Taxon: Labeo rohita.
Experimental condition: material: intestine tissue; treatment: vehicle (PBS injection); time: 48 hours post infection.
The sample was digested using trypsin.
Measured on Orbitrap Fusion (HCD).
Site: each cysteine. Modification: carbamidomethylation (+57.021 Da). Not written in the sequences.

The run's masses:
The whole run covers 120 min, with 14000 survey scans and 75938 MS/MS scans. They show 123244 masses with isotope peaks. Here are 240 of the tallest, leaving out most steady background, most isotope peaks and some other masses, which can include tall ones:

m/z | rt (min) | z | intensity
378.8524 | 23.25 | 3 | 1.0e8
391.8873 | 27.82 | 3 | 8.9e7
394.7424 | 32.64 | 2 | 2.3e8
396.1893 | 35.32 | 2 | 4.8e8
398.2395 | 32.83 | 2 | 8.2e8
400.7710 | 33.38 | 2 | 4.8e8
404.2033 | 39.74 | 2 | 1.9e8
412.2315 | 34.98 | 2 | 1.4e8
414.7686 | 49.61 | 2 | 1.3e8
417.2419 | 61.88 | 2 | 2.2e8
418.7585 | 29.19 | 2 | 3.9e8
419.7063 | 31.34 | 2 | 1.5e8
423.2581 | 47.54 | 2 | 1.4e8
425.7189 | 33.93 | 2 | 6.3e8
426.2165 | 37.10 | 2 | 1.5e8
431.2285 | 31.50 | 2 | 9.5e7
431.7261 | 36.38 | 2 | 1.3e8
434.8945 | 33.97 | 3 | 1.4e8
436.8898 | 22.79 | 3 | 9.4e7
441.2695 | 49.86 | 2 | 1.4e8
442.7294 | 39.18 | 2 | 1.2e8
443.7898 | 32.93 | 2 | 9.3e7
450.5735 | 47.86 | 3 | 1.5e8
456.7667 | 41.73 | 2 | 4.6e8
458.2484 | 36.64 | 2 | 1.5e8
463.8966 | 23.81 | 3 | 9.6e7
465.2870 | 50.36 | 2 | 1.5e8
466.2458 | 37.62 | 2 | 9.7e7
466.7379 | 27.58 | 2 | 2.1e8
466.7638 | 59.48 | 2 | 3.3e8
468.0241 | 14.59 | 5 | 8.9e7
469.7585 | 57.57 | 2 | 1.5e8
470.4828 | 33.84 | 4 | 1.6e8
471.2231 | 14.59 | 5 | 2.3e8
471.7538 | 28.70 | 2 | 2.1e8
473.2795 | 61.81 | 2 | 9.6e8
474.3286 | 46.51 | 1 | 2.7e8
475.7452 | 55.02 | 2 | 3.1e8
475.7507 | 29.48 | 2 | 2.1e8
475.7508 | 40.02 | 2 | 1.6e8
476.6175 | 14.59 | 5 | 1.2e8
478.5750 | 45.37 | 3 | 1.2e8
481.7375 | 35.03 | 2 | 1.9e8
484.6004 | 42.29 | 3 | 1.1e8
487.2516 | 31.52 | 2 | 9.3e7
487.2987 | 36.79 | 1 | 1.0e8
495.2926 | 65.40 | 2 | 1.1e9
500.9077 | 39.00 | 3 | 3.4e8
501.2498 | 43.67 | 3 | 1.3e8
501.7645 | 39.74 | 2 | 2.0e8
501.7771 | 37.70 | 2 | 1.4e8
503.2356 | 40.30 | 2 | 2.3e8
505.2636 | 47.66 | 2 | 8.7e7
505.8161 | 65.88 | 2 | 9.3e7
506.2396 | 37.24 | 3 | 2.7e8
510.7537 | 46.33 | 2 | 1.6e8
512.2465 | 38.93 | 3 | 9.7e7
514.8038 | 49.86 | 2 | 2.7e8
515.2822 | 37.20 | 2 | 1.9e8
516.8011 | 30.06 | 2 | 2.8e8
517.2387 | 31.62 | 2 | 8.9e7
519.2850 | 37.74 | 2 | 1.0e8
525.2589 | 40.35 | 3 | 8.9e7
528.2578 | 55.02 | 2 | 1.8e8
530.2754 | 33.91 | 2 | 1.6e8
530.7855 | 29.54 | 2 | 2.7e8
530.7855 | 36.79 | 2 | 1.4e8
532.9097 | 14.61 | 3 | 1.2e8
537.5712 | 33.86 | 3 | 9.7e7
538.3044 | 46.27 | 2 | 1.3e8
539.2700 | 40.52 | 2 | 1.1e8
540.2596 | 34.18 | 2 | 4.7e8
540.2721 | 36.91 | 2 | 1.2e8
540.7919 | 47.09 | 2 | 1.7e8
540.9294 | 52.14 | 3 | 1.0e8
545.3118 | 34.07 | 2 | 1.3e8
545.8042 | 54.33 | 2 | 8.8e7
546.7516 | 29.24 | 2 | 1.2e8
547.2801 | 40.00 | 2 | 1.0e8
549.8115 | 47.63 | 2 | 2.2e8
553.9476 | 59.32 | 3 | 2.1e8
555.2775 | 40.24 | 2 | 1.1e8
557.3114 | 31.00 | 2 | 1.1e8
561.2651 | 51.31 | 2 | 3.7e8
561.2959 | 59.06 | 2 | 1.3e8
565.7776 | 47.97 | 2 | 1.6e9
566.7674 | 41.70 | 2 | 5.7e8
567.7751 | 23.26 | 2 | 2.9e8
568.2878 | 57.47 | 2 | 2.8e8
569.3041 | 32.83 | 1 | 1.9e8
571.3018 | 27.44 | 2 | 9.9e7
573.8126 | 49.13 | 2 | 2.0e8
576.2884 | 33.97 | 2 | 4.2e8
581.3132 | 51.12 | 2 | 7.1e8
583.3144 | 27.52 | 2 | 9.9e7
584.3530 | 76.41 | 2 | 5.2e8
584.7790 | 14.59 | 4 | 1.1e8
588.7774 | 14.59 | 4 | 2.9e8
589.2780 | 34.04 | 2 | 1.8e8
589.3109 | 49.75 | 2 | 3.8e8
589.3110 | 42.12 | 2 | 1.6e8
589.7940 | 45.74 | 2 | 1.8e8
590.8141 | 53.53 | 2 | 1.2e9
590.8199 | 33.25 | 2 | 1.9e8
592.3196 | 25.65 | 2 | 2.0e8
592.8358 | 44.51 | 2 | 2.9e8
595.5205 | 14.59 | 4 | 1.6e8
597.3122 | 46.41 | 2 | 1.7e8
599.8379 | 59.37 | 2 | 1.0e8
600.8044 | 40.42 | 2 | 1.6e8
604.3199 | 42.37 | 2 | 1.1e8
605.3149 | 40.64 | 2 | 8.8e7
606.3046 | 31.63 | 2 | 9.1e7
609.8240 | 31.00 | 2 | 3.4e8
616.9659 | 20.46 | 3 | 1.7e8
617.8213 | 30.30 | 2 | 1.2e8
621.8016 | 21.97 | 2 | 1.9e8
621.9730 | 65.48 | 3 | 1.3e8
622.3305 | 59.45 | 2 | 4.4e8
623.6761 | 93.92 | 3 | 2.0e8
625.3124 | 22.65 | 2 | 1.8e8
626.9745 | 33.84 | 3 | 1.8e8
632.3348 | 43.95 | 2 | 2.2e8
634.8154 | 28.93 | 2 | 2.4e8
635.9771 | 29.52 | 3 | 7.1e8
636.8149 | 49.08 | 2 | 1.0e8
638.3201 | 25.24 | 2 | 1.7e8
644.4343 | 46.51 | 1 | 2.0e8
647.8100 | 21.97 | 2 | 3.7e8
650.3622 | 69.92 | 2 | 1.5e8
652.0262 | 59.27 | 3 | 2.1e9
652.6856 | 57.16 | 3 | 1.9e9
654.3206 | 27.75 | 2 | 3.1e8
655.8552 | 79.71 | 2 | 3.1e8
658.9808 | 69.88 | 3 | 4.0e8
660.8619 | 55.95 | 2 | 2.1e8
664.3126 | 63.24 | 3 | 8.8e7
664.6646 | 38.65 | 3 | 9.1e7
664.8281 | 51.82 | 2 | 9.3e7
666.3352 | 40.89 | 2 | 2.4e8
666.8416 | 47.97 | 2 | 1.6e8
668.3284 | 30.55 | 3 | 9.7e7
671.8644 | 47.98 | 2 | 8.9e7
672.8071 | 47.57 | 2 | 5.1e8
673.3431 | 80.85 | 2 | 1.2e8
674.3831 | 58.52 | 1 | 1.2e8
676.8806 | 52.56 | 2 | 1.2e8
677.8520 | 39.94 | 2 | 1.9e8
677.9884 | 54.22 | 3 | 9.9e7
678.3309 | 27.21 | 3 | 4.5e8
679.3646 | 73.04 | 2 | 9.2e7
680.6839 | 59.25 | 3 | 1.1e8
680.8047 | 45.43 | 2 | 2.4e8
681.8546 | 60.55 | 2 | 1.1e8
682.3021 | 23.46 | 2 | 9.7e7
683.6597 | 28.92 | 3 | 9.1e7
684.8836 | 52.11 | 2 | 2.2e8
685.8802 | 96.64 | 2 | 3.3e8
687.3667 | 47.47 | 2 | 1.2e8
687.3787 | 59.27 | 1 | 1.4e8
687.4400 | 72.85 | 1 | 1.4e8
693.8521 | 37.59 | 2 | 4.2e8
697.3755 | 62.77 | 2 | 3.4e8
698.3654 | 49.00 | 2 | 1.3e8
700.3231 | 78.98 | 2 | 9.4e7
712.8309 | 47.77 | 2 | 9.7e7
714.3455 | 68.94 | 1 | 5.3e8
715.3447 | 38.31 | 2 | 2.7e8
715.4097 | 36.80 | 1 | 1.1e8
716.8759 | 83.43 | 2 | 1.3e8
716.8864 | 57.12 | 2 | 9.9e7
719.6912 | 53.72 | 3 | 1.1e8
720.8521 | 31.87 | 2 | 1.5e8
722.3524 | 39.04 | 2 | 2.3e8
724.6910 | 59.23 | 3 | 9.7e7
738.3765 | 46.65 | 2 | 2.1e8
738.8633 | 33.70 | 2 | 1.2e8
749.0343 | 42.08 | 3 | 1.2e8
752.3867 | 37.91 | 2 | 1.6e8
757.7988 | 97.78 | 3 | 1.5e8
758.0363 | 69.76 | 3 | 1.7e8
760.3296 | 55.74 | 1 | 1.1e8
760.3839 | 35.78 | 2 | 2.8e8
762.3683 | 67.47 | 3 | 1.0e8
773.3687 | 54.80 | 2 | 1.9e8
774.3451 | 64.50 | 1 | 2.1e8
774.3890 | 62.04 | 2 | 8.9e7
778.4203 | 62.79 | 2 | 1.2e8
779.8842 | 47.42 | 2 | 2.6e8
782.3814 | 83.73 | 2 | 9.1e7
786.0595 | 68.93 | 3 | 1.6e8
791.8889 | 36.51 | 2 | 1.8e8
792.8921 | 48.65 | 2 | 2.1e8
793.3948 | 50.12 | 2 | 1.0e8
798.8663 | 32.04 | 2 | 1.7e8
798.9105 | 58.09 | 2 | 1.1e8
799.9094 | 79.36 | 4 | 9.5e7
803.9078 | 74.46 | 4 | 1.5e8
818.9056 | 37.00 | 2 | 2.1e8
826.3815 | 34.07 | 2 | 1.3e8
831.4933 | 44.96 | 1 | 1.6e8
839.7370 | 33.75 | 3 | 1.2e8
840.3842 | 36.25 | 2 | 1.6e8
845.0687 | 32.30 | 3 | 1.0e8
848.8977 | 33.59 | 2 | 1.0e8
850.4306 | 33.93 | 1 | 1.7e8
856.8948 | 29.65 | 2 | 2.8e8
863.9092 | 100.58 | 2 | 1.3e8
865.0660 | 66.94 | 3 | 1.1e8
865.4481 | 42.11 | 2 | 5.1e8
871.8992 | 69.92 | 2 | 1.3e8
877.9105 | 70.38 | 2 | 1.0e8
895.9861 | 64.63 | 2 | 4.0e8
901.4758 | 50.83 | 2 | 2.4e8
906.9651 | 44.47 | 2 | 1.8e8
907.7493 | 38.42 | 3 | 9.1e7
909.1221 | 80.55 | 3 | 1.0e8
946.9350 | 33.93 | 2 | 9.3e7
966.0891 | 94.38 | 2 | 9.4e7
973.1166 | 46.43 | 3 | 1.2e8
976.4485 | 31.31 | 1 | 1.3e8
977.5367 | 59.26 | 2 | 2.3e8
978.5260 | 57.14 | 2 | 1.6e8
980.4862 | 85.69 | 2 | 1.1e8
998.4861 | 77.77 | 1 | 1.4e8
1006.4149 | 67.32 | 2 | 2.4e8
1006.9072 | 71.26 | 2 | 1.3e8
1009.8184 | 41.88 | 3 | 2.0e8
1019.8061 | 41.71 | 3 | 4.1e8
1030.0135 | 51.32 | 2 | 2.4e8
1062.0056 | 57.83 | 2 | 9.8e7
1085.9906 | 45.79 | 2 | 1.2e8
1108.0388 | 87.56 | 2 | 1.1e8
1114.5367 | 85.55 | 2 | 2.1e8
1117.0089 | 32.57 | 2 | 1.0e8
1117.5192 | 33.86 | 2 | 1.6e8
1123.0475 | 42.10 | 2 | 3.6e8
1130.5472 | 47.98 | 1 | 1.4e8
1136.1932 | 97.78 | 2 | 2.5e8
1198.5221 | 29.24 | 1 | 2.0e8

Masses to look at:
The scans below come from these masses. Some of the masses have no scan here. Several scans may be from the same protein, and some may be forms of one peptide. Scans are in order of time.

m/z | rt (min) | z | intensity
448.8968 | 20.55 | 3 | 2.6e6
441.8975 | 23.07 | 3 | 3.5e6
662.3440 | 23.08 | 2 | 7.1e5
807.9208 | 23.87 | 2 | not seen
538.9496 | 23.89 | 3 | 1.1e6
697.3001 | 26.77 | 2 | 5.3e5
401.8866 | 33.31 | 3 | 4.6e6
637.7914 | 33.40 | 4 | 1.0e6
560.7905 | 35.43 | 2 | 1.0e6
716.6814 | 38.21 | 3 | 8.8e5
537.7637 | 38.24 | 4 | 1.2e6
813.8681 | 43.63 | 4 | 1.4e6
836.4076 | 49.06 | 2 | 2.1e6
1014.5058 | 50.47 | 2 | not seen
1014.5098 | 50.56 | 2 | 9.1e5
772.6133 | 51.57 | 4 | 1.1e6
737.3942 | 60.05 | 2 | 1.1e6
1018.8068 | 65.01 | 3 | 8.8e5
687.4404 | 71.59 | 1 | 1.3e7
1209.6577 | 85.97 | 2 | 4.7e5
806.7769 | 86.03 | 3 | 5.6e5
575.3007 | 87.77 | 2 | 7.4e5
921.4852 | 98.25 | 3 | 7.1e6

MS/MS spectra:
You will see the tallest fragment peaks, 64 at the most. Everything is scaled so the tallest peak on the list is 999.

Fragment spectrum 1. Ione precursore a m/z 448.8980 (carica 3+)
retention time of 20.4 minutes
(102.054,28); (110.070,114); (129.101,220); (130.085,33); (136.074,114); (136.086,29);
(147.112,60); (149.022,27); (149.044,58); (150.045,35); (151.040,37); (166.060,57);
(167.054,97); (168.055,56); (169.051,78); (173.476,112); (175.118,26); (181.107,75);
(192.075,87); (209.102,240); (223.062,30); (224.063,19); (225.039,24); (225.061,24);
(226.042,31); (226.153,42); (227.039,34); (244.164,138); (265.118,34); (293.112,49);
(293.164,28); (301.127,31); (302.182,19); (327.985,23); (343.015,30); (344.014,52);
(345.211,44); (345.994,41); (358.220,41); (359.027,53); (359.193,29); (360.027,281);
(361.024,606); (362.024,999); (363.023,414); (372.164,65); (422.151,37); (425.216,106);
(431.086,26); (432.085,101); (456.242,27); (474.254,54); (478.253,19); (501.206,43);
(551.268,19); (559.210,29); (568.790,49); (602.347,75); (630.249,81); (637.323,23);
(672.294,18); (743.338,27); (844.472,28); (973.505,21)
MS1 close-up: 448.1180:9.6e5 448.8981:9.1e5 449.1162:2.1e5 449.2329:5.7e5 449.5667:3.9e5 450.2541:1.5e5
Rank 1: AHYEEIKETPK (prob. 99%)
Assigned peaks: 147.112 -> y1 | 244.164 -> y2 | 345.211 -> y3 | 474.254 -> y4 | 602.347 -> y5 | 358.220 -> y6^2 | 844.472 -> y7 | 973.505 -> y8 | 568.790 -> y9^2 | 637.323 -> y10^2 | 425.216 -> y10^3 | 209.102 -> b2 | 372.164 -> b3 | 501.206 -> b4 | 630.249 -> b5 | 743.338 -> b6 | 551.268 -> b9^2 | 129.101 -> y1-H2O | 130.085 -> y1-NH3 | 226.153 -> y2-H2O | 456.242 -> y4-H2O | 293.164 -> y5-NH3^2 | 478.253 -> y8-H2O^2 | 181.107 -> a2 | 359.193 -> internal KET | 422.151 -> internal YEE | 559.210 -> internal HYEE | 102.054 -> immonium E | 110.070 -> immonium H | 136.074 -> immonium Y

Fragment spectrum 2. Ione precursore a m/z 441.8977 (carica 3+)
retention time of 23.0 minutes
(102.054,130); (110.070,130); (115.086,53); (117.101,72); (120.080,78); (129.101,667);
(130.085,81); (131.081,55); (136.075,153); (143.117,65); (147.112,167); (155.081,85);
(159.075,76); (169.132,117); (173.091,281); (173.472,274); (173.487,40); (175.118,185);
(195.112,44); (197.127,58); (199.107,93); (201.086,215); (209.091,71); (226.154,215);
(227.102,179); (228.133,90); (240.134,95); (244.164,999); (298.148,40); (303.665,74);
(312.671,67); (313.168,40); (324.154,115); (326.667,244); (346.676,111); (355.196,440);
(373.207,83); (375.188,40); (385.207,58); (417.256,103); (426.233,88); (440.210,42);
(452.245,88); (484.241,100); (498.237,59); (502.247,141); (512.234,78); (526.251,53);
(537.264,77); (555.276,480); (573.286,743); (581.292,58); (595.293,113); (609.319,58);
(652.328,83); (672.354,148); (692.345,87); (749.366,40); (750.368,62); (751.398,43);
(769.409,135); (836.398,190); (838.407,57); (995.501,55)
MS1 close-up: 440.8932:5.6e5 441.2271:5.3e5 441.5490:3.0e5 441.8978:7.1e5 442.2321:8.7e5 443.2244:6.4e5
Rank 1: AEKPEPVAEEPK (prob. 99%)
Assigned peaks: 147.112 -> y1 | 244.164 -> y2 | 373.207 -> y3 | 502.247 -> y4 | 573.286 -> y5 | 672.354 -> y6 | 769.409 -> y7 | 385.207 -> y7^2 | 995.501 -> y9 | 201.086 -> b2 | 426.233 -> b4 | 555.276 -> b5 | 652.328 -> b6 | 326.667 -> b6^2 | 751.398 -> b7 | 129.101 -> y1-H2O | 130.085 -> y1-NH3 | 226.154 -> y2-H2O | 355.196 -> y3-H2O | 484.241 -> y4-H2O | 537.264 -> b5-H2O | 173.091 -> a2 | 169.132 -> internal PV-CO | 197.127 -> internal PV | 199.107 -> internal PE-CO | 209.091 -> internal PE-H2O | 227.102 -> internal PE | 324.154 -> internal PEP | 526.251 -> internal PVAEE | 102.054 -> immonium E
Likely also present: VQSAVSGPPHADR [z=3] - 175.118 -> y1 | 228.133 -> b2 | 498.237 -> y4 | 595.293 -> y5 | 692.345 -> y6 | 749.366 -> y7 | 836.398 -> y8

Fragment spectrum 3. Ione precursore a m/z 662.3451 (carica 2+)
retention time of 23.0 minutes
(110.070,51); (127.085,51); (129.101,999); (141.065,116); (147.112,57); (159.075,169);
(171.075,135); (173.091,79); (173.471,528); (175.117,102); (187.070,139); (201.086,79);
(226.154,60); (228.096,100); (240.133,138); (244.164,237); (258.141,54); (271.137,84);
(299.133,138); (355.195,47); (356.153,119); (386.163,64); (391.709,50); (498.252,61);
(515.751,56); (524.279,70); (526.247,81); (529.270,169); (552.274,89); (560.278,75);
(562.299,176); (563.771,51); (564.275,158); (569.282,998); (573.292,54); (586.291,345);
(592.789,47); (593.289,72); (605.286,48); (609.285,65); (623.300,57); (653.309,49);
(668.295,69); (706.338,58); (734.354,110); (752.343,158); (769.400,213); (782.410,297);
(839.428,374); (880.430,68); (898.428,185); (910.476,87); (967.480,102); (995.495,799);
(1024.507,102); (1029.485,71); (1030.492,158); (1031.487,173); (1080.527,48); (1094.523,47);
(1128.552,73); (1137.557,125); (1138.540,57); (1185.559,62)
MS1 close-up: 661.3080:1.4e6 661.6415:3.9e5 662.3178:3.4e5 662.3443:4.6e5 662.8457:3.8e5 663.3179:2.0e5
The same neutral mass as scan 2, in a different charge state and at about the same time. Shared peaks include that scan's b2, y1, y2, y5, y7 and y9.
Rank 1: AEKPEPVAEEPK (prob. 99%)
Assigned peaks: 147.112 -> y1 | 244.164 -> y2 | 573.292 -> y5 | 769.400 -> y7 | 995.495 -> y9 | 498.252 -> y9^2 | 562.299 -> y10^2 | 201.086 -> b2 | 1080.527 -> b10 | 129.101 -> y1-H2O | 226.154 -> y2-H2O | 355.195 -> y3-H2O | 880.430 -> y8-H2O | 734.354 -> b7-NH3 | 173.091 -> a2

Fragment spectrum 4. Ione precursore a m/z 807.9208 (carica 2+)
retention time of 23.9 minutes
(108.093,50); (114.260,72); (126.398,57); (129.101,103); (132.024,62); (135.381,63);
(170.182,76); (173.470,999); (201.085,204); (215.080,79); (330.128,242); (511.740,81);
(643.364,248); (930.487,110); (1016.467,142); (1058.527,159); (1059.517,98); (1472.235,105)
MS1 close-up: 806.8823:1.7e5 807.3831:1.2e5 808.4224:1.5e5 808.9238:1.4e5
Rank 1: AEEVKQESAPVTQAK (prob. 90%)
Assigned peaks: 930.487 -> y9 | 1058.527 -> y10 | 643.364 -> y12^2 | 201.085 -> b2 | 330.128 -> b3 | 129.101 -> y1-H2O

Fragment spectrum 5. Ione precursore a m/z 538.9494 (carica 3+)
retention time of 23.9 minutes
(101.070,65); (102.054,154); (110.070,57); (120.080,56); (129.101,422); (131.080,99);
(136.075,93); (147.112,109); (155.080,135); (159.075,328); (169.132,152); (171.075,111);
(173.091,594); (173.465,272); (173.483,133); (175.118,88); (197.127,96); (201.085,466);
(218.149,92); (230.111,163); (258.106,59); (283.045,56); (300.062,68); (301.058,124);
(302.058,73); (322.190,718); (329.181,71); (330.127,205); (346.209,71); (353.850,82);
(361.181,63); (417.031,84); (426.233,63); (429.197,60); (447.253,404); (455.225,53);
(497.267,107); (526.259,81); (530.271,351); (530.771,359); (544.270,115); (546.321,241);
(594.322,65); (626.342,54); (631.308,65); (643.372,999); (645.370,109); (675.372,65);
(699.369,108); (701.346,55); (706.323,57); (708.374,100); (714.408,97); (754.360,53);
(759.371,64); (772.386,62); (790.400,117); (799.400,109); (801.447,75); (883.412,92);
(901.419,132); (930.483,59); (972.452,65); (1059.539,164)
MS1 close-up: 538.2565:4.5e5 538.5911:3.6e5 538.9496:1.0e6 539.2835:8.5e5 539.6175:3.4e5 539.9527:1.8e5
The same neutral mass as scan 4, at another charge and at about the same time. The peaks in common include scan 4's b2, b3 and y9.
Rank 1: AEEVKQESAPVTQAK (prob. 99%)
Assigned peaks: 147.112 -> y1 | 218.149 -> y2 | 346.209 -> y3 | 447.253 -> y4 | 546.321 -> y5 | 643.372 -> y6 | 322.190 -> y6^2 | 714.408 -> y7 | 801.447 -> y8 | 930.483 -> y9 | 201.085 -> b2 | 330.127 -> b3 | 429.197 -> b4 | 901.419 -> b8 | 972.452 -> b9 | 129.101 -> y1-H2O | 329.181 -> y3-NH3 | 626.342 -> y6-NH3 | 883.412 -> b8-H2O | 173.091 -> a2 | 131.080 -> internal SA-CO | 159.075 -> internal SA | 169.132 -> internal PV-CO | 197.127 -> internal PV | 230.111 -> internal TQ | 258.106 -> internal QE | 426.233 -> internal PVTQ | 497.267 -> internal PVTQA | 101.070 -> immonium Q | 102.054 -> immonium E

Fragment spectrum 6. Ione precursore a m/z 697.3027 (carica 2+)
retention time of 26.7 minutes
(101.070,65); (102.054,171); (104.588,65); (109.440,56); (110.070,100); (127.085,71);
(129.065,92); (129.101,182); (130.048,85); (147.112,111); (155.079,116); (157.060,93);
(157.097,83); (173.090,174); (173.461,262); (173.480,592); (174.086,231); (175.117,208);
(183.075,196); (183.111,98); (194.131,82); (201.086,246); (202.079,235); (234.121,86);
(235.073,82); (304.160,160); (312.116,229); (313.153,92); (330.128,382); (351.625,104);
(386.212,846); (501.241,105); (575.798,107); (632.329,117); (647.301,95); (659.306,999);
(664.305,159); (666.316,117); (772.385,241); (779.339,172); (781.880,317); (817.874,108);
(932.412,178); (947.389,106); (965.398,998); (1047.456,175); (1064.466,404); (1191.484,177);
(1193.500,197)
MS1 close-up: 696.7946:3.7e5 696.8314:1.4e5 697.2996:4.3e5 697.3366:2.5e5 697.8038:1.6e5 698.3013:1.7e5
Rank 1: EAEVGEDATSEEK (prob. 99%)
Assigned peaks: 147.112 -> y1 | 664.305 -> y6 | 779.339 -> y7 | 965.398 -> y9 | 1064.466 -> y10 | 1193.500 -> y11 | 201.086 -> b2 | 330.128 -> b3 | 129.101 -> y1-H2O | 947.389 -> y9-H2O | 1047.456 -> y10-NH3 | 183.075 -> b2-H2O | 312.116 -> b3-H2O | 102.054 -> a1 | 173.090 -> a2

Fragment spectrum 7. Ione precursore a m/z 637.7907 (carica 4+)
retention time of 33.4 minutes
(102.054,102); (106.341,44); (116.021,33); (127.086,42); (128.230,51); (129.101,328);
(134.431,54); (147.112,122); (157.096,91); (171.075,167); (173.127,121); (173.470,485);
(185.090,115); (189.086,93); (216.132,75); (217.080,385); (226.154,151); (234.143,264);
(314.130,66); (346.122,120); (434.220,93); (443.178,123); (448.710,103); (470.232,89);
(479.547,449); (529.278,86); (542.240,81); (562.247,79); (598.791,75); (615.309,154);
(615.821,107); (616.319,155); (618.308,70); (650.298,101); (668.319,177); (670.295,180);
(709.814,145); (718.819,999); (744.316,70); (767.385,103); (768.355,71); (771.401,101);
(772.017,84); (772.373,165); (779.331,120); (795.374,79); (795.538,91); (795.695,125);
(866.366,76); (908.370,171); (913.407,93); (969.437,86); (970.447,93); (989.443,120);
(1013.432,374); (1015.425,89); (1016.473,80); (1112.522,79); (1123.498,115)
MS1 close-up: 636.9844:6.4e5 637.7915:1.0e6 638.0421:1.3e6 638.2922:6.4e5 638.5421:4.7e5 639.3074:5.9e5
Rank 1: TDEPKPSEEVPSESKEESEAESK (prob. 99%)
Assigned peaks: 147.112 -> y1 | 234.143 -> y2 | 434.220 -> y4 | 650.298 -> y6 | 779.331 -> y7 | 908.370 -> y8 | 1123.498 -> y10 | 562.247 -> y10^2 | 670.295 -> y12^2 | 718.819 -> y13^2 | 479.547 -> y13^3 | 768.355 -> y14^2 | 989.443 -> y18^2 | 217.080 -> b2 | 346.122 -> b3 | 443.178 -> b4 | 668.319 -> b6 | 1013.432 -> b9 | 1112.522 -> b10 | 129.101 -> y1-H2O | 216.132 -> y2-H2O | 709.814 -> y13-H2O^2 | 866.366 -> b8-H2O | 189.086 -> a2 | 157.096 -> internal PS-CO | 185.090 -> internal PS | 226.154 -> internal PK | 314.130 -> internal PSE | 542.240 -> internal PSEEV | 102.054 -> immonium E

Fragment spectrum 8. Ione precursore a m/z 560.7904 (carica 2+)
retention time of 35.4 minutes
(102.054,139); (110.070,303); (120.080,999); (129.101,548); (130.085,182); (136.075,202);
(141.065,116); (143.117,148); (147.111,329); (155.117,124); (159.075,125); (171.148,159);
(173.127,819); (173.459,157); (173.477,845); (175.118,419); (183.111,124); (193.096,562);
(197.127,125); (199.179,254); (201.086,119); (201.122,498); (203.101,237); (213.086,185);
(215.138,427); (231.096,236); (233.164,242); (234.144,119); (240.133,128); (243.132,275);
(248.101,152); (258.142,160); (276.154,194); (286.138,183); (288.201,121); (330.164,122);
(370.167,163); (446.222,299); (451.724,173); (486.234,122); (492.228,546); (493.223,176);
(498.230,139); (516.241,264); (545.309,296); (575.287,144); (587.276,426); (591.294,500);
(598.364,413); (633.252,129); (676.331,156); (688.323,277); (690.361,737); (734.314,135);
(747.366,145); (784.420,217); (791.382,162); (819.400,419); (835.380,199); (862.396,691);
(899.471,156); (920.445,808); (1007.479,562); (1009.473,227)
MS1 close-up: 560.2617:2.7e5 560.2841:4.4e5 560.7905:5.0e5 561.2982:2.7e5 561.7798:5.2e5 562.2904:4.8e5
Rank 1: LSTEVVSEEK (prob. 99%)
Assigned peaks: 147.111 -> y1 | 276.154 -> y2 | 492.228 -> y4 | 591.294 -> y5 | 690.361 -> y6 | 819.400 -> y7 | 920.445 -> y8 | 1007.479 -> y9 | 201.122 -> b2 | 129.101 -> y1-H2O | 130.085 -> y1-NH3 | 258.142 -> y2-H2O | 451.724 -> y8-H2O^2 | 183.111 -> b2-H2O | 173.127 -> a2 | 330.164 -> internal TEV | 102.054 -> immonium E
Likely also present: IFDATTNNAR [z=2] - 175.118 -> y1 | 575.287 -> y5 | 676.331 -> y6 | 747.366 -> y7 | 862.396 -> y8

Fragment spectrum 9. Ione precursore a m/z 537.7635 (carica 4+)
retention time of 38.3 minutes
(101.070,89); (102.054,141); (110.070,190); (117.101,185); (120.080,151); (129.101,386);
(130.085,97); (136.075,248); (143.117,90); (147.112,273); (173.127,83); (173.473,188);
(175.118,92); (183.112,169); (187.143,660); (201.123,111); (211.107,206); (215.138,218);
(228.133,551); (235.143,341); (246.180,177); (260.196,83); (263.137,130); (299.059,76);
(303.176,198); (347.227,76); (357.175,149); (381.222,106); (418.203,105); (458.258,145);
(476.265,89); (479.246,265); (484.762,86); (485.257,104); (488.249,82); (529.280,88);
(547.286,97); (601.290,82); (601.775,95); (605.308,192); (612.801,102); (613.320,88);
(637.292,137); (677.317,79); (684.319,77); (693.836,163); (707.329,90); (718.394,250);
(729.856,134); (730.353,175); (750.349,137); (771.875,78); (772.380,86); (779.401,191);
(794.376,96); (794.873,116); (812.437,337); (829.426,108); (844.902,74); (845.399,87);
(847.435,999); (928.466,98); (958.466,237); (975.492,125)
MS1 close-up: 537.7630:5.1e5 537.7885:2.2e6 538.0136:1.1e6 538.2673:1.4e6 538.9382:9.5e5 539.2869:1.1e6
Rank 1: TLSGTTESEEGKSEVESHIK (prob. 90%)
Assigned peaks: 147.112 -> y1 | 260.196 -> y2 | 613.320 -> y5 | 928.466 -> y8 | 729.856 -> y13^2 | 794.376 -> y14^2 | 844.902 -> y15^2 | 215.138 -> b2 | 129.101 -> y1-H2O | 130.085 -> y1-NH3 | 601.775 -> b12-H2O^2 | 187.143 -> a2 | 102.054 -> immonium E | 110.070 -> immonium H | 730.353 -> y13^2 isotope | 794.873 -> y14^2 isotope | 845.399 -> y15^2 isotope

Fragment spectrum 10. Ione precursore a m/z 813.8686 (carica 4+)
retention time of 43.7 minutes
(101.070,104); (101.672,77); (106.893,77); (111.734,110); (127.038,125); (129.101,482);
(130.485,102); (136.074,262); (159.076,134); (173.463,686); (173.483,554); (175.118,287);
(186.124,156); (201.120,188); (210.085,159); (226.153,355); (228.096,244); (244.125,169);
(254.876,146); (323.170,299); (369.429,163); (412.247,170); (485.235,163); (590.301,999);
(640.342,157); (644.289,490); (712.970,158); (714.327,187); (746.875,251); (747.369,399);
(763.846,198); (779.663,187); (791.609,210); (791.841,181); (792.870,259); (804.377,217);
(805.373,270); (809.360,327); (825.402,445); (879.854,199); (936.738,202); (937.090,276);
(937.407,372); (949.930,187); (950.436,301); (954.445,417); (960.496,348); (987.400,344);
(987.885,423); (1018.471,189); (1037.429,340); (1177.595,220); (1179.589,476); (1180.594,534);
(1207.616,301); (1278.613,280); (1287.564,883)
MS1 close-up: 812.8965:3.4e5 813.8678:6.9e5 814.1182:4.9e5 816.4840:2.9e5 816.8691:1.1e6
Rank 1: AEDKSDEASGPEHTTSDSEVPKEESSFSLR as its M+1 isotope (prob. 90%)
Assigned peaks: 175.118 -> y1 | 825.402 -> y7 | 954.445 -> y8 | 1179.589 -> y10 | 590.301 -> y10^2 | 1018.471 -> y18^2 | 936.738 -> y26^3 | 809.360 -> prec-NH3^4 | 1180.594 -> y10 isotope

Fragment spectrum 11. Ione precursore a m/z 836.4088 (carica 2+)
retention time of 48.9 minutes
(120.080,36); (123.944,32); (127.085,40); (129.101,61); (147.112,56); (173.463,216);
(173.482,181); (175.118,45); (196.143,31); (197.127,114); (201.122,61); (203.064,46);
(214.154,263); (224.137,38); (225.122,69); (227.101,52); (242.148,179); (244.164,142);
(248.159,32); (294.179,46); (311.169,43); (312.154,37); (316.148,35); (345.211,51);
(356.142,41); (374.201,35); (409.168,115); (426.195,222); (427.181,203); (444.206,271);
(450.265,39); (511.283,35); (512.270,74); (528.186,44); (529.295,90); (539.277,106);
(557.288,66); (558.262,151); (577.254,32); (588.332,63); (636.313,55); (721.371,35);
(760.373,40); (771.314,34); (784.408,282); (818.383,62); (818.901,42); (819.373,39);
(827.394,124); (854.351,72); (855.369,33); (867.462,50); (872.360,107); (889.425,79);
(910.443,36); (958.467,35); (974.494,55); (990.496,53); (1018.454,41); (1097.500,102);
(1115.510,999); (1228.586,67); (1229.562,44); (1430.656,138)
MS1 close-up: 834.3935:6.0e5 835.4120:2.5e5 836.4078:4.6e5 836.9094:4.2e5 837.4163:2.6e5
Rank 1: QLSDIPEEGDTAATPK (prob. 99%)
Assigned peaks: 147.112 -> y1 | 244.164 -> y2 | 345.211 -> y3 | 588.332 -> y6 | 760.373 -> y8 | 889.425 -> y9 | 1018.454 -> y10 | 1115.510 -> y11 | 558.262 -> y11^2 | 1228.586 -> y12 | 1430.656 -> y14 | 242.148 -> b2 | 444.206 -> b4 | 557.288 -> b5 | 129.101 -> y1-H2O | 1097.500 -> y11-H2O | 224.137 -> b2-H2O | 225.122 -> b2-NH3 | 311.169 -> b3-H2O | 312.154 -> b3-NH3 | 426.195 -> b4-H2O | 427.181 -> b4-NH3 | 539.277 -> b5-H2O | 214.154 -> a2 | 529.295 -> a5 | 827.394 -> prec-H2O^2 | 201.122 -> internal LS | 203.064 -> internal SD | 227.101 -> internal PE | 316.148 -> internal LSD | 356.142 -> internal PEE

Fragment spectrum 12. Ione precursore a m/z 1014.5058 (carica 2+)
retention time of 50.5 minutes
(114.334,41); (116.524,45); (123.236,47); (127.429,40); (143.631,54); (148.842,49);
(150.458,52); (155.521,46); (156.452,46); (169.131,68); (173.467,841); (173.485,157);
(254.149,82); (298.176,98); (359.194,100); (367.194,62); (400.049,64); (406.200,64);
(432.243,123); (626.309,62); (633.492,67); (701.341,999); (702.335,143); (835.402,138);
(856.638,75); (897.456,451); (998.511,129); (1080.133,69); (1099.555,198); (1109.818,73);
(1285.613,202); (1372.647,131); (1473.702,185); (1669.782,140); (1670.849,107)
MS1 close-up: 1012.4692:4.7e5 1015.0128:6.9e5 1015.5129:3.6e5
Rank 1: VTASPVTSGETTPVPGDGVEK (prob. 90%)
Assigned peaks: 432.243 -> y4 | 701.341 -> y7 | 897.456 -> y9 | 998.511 -> y10 | 1099.555 -> y11 | 1285.613 -> y13 | 1372.647 -> y14 | 1473.702 -> y15 | 835.402 -> y17^2 | 359.194 -> b4 | 254.149 -> b3-H2O | 298.176 -> internal PVT

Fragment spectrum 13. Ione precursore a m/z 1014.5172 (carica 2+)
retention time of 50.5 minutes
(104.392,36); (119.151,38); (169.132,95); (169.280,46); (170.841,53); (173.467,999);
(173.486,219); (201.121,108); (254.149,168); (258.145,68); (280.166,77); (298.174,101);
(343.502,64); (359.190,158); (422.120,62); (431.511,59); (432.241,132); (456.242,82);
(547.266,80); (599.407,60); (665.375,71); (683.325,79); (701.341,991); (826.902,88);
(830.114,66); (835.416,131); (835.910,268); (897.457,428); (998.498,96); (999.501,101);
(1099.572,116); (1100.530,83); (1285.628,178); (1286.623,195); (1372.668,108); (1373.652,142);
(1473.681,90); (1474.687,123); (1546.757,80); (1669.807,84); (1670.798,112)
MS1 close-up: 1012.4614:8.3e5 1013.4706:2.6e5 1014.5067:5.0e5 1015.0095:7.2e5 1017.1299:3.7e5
Same precursor as scan 12 and at about the same time. Shared peaks include scan 12's y7, y9, y10, y11, y13, y14, y15 and y17^2.
Rank 1: VTASPVTSGETTPVPGDGVEK (prob. 90%)
Assigned peaks: 432.241 -> y4 | 547.266 -> y5 | 701.341 -> y7 | 897.457 -> y9 | 998.498 -> y10 | 1099.572 -> y11 | 1285.628 -> y13 | 1372.668 -> y14 | 1473.681 -> y15 | 1669.807 -> y17 | 835.416 -> y17^2 | 201.121 -> b2 | 359.190 -> b4 | 456.242 -> b5 | 258.145 -> y2-H2O | 683.325 -> y7-H2O | 826.902 -> y17-NH3^2 | 254.149 -> b3-H2O | 298.174 -> internal PVT | 999.501 -> y10 isotope | 1286.623 -> y13 isotope | 1474.687 -> y15 isotope | 1670.798 -> y17 isotope

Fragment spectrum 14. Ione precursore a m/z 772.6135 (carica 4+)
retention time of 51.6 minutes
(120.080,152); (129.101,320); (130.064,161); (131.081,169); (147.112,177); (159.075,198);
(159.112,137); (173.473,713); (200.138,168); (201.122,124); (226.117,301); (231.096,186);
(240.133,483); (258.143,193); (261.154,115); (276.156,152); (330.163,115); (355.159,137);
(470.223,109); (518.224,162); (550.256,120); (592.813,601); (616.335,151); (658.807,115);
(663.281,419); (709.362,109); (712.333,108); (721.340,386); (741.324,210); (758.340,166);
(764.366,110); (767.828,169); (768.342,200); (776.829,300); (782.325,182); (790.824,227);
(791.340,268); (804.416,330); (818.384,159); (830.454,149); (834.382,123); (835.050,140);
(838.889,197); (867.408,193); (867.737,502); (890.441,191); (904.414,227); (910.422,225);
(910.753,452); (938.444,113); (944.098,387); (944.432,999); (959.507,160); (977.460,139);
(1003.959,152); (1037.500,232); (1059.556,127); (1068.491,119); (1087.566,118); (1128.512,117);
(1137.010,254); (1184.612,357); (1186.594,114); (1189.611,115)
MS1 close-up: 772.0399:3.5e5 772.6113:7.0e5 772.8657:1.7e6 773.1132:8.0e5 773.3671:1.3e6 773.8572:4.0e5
Rank 1: ASVTEVEVHEAQMSGDQTELKENAVEEK (prob. 99%)
Assigned peaks: 147.112 -> y1 | 276.156 -> y2 | 818.384 -> y7 | 1059.556 -> y9 | 709.362 -> y12^2 | 838.889 -> y15^2 | 904.414 -> y16^2 | 1003.959 -> y18^2 | 1068.491 -> y19^2 | 1137.010 -> y20^2 | 758.340 -> y20^3 | 834.382 -> y22^3 | 867.408 -> y23^3 | 910.422 -> y24^3 | 944.098 -> y25^3 | 159.075 -> b2 | 258.143 -> b3 | 129.101 -> y1-H2O | 1128.512 -> y20-NH3^2 | 240.133 -> b3-H2O | 470.223 -> b5-H2O | 741.324 -> b14-NH3^2 | 131.081 -> a2 | 768.342 -> prec-NH3^4 | 330.163 -> internal VTE | 867.737 -> y23^3 isotope | 910.753 -> y24^3 isotope | 944.432 -> y25^3 isotope

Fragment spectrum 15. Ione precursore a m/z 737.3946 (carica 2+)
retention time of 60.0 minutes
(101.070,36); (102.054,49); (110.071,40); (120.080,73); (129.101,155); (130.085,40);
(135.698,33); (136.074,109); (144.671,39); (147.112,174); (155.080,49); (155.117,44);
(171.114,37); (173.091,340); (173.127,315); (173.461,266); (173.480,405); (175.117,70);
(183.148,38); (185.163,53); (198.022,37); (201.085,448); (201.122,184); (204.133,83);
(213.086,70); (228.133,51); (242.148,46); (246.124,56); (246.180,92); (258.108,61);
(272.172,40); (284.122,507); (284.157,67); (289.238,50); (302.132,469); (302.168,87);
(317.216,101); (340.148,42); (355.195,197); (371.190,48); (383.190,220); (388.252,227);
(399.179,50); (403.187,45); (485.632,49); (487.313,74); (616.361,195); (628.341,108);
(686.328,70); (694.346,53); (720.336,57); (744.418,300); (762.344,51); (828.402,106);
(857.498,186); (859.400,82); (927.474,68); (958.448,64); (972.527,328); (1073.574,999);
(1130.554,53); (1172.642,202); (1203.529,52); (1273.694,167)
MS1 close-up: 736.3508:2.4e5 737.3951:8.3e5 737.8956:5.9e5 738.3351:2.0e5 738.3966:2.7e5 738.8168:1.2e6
Rank 1: AETVTDLQEVAAVK (prob. 99%)
Assigned peaks: 147.112 -> y1 | 246.180 -> y2 | 317.216 -> y3 | 388.252 -> y4 | 616.361 -> y6 | 744.418 -> y7 | 857.498 -> y8 | 972.527 -> y9 | 1073.574 -> y10 | 1172.642 -> y11 | 1273.694 -> y12 | 201.085 -> b2 | 302.132 -> b3 | 129.101 -> y1-H2O | 130.085 -> y1-NH3 | 628.341 -> y12-H2O^2 | 284.122 -> b3-H2O | 383.190 -> b4-H2O | 173.091 -> a2 | 173.127 -> internal TV-CO | 201.122 -> internal TV | 242.148 -> internal LQ | 258.108 -> internal QE | 284.157 -> internal TVT-H2O | 302.168 -> internal TVT | 371.190 -> internal LQE | 101.070 -> immonium Q | 102.054 -> immonium E

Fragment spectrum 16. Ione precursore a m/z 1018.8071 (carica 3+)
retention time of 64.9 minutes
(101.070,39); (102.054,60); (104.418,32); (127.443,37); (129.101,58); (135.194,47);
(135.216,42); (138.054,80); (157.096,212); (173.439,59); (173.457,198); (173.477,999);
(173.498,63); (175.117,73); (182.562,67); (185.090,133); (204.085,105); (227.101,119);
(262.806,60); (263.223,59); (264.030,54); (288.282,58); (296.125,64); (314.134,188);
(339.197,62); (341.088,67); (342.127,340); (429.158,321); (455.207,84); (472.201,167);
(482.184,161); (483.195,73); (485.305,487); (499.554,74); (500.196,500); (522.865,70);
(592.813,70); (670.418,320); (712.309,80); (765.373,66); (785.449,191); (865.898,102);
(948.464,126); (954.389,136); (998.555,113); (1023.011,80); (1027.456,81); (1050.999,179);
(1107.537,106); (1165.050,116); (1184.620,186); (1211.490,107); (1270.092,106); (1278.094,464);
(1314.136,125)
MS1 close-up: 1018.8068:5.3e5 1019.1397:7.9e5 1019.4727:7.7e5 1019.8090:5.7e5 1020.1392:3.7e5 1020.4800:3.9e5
Rank 1: SPEDAPEDIGAELSDTQDGENVDGKPLQK (prob. 99%)
Assigned peaks: 485.305 -> y4 | 670.418 -> y6 | 785.449 -> y7 | 998.555 -> y9 | 1184.620 -> y11 | 592.813 -> y11^2 | 865.898 -> y16^2 | 1050.999 -> y20^2 | 1107.537 -> y21^2 | 1165.050 -> y22^2 | 1278.094 -> y24^2 | 185.090 -> b2 | 314.134 -> b3 | 429.158 -> b4 | 500.196 -> b5 | 954.389 -> b9 | 1211.490 -> b12 | 129.101 -> y1-H2O | 296.125 -> b3-H2O | 482.184 -> b5-H2O | 157.096 -> a2 | 472.201 -> a5 | 227.101 -> internal PE | 339.197 -> internal PLQ | 342.127 -> internal PED | 455.207 -> internal PEDI | 101.070 -> immonium Q | 102.054 -> immonium E

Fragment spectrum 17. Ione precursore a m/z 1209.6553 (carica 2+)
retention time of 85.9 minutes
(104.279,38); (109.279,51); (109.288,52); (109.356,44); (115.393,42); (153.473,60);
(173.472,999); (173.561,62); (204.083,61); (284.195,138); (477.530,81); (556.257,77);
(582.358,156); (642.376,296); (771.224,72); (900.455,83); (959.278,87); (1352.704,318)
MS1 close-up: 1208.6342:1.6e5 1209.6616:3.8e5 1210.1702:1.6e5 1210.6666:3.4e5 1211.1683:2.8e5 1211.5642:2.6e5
Rank 1: VALINAVQQEPEILEEPVVAEK (prob. 60%)
Assigned peaks: 642.376 -> y6 | 900.455 -> y8 | 1352.704 -> y12 | 284.195 -> b3 | 582.358 -> b6

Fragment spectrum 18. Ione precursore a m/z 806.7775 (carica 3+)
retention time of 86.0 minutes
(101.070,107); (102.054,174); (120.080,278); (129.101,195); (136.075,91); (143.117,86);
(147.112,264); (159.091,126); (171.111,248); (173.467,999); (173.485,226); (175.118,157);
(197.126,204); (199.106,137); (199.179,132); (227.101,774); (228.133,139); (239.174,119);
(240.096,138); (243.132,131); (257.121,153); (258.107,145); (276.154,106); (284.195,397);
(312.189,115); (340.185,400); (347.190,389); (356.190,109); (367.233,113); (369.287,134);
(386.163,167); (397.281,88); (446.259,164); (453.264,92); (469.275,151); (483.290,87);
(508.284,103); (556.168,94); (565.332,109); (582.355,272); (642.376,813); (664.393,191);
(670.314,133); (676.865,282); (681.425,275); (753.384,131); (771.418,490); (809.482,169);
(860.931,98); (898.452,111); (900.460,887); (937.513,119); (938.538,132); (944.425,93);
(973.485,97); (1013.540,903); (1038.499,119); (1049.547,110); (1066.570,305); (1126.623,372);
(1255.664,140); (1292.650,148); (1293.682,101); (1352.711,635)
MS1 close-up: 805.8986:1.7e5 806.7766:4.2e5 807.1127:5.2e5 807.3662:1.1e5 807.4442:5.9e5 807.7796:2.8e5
Rank 1: VALINAVQQEPEILEEPVVAEK (prob. 99%)
Assigned peaks: 147.112 -> y1 | 276.154 -> y2 | 347.190 -> y3 | 446.259 -> y4 | 642.376 -> y6 | 771.418 -> y7 | 900.460 -> y8 | 1013.540 -> y9 | 1126.623 -> y10 | 1255.664 -> y11 | 1352.711 -> y12 | 676.865 -> y12^2 | 171.111 -> b2 | 284.195 -> b3 | 397.281 -> b4 | 582.355 -> b6 | 681.425 -> b7 | 809.482 -> b8 | 1066.570 -> b10 | 129.101 -> y1-H2O | 860.931 -> y15-NH3^2 | 565.332 -> b6-NH3 | 664.393 -> b7-NH3 | 1049.547 -> b10-NH3 | 143.117 -> a2 | 197.126 -> internal PV | 199.106 -> internal EP-CO | 227.101 -> internal EP | 228.133 -> internal IN | 240.096 -> internal QE-H2O | 243.132 -> internal EI | 257.121 -> internal QQ | 258.107 -> internal QE | 340.185 -> internal PEI | 356.190 -> internal VQQ | 367.233 -> internal PVVA | 386.163 -> internal QQE | 453.264 -> internal PEIL | 101.070 -> immonium Q | 102.054 -> immonium E

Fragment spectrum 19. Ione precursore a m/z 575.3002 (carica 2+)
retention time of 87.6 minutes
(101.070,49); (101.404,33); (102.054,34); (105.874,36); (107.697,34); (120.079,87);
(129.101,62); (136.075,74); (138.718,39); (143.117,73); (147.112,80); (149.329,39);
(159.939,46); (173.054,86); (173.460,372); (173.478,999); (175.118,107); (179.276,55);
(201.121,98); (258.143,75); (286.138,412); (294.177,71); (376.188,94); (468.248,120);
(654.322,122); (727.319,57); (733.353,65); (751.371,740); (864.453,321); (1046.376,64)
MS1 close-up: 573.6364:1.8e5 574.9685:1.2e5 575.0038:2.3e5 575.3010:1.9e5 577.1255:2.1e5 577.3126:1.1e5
Rank 1: DGILPWSSFK (prob. 99%)
Assigned peaks: 147.112 -> y1 | 294.177 -> y2 | 468.248 -> y4 | 654.322 -> y5 | 751.371 -> y6 | 376.188 -> y6^2 | 864.453 -> y7 | 173.054 -> b2 | 286.138 -> b3 | 129.101 -> y1-H2O | 733.353 -> y6-H2O | 258.143 -> a3 | 120.079 -> immonium F

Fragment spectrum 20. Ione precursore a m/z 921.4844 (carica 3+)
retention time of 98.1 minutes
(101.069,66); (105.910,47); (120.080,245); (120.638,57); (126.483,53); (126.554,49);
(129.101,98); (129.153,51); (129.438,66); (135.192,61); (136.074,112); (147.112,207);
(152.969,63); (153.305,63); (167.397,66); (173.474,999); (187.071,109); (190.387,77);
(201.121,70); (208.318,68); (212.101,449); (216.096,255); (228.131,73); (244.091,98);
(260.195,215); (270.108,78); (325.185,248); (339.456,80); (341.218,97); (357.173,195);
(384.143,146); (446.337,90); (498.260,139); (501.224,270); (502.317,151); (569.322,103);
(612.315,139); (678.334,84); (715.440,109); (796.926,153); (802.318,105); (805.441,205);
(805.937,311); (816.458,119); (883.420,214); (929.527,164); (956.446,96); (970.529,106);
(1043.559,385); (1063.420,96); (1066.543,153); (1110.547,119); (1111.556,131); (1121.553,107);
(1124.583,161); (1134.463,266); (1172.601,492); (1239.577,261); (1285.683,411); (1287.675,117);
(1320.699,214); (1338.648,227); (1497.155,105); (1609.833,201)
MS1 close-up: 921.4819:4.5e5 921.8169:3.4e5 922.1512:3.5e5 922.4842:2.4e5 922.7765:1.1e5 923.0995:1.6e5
Rank 1: QSSVIVQEVIQNVVENLAEAHAEQK (prob. 90%)
Assigned peaks: 147.112 -> y1 | 612.315 -> y5 | 883.420 -> y8 | 1110.547 -> y10 | 1239.577 -> y11 | 1338.648 -> y12 | 1124.583 -> y20^2 | 216.096 -> b2 | 970.529 -> b9 | 129.101 -> y1-H2O | 1066.543 -> y19-NH3^2 | 1172.601 -> y21-NH3^2 | 498.260 -> b5-NH3 | 101.069 -> a1 | 341.218 -> internal IVQ | 357.173 -> internal VQE | 1111.556 -> y10 isotope

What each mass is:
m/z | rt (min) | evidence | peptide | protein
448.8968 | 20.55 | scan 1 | AHYEEIKETPK | A-kinase anchor 12-like isoform X1 (A0A498NCA7)
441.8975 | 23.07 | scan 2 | AEKPEPVAEEPK | A-kinase anchor 12-like isoform X1 (A0A498NCA7)
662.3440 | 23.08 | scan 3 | AEKPEPVAEEPK | A-kinase anchor 12-like isoform X1 (A0A498NCA7)
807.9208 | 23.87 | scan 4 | AEEVKQESAPVTQAK | A-kinase anchor 12-like isoform X1 (A0A498NCA7)
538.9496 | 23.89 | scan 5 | AEEVKQESAPVTQAK | A-kinase anchor 12-like isoform X1 (A0A498NCA7)
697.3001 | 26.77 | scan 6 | EAEVGEDATSEEK | A-kinase anchor 12-like isoform X1 (A0A498NCA7)
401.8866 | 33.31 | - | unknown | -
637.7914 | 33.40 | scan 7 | TDEPKPSEEVPSESKEESEAESK | A-kinase anchor 12-like isoform X1 (A0A498NCA7)
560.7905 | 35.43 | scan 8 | LSTEVVSEEK | A-kinase anchor 12-like isoform X1 (A0A498NCA7)
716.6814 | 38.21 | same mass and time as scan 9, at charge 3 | TLSGTTESEEGKSEVESHIK | A-kinase anchor 12-like isoform X1 (A0A498NCA7)
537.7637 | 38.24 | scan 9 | TLSGTTESEEGKSEVESHIK | A-kinase anchor 12-like isoform X1 (A0A498NCA7)
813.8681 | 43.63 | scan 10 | AEDKSDEASGPEHTTSDSEVPKEESSFSLR as its M+1 isotope | A-kinase anchor 12-like isoform X1 (A0A498NCA7)
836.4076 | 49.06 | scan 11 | QLSDIPEEGDTAATPK | A-kinase anchor 12-like isoform X1 (A0A498NCA7)
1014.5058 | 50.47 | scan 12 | VTASPVTSGETTPVPGDGVEK | A-kinase anchor 12-like isoform X1 (A0A498NCA7)
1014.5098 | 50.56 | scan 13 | VTASPVTSGETTPVPGDGVEK | A-kinase anchor 12-like isoform X1 (A0A498NCA7)
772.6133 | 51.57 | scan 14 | ASVTEVEVHEAQMSGDQTELKENAVEEK | A-kinase anchor 12-like isoform X1 (A0A498NCA7)
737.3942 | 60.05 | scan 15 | AETVTDLQEVAAVK | A-kinase anchor 12-like isoform X1 (A0A498NCA7)
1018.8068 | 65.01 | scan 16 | SPEDAPEDIGAELSDTQDGENVDGKPLQK | A-kinase anchor 12-like isoform X1 (A0A498NCA7)
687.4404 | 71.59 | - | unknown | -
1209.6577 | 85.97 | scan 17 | VALINAVQQEPEILEEPVVAEK (uncertain) | A-kinase anchor 12-like isoform X1 (A0A498NCA7), if the peptide is right
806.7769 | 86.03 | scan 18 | VALINAVQQEPEILEEPVVAEK | A-kinase anchor 12-like isoform X1 (A0A498NCA7)
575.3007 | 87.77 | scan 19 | DGILPWSSFK | A-kinase anchor 12-like isoform X1 (A0A498NCA7)
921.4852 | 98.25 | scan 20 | QSSVIVQEVIQNVVENLAEAHAEQK | A-kinase anchor 12-like isoform X1 (A0A498NCA7)

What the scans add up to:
- Scans 1, 2, 3, 4, 5, 6, 7, 8, 9, 10, 11, 12, 13, 14, 15, 16, 18, 19 and 20: 16 peptides of A-kinase anchor 12-like isoform X1 (ROHU_036451, A0A498NCA7). These scans cover residues 13-41, 166-178, 547-556, 597-619, 624-635, 729-758, 809-823, 849-864, 900-920, 1054-1128, 1324-1348, 1382-1391 and 1479-1498 of its 1660 residues. Scan 17 may belong here too.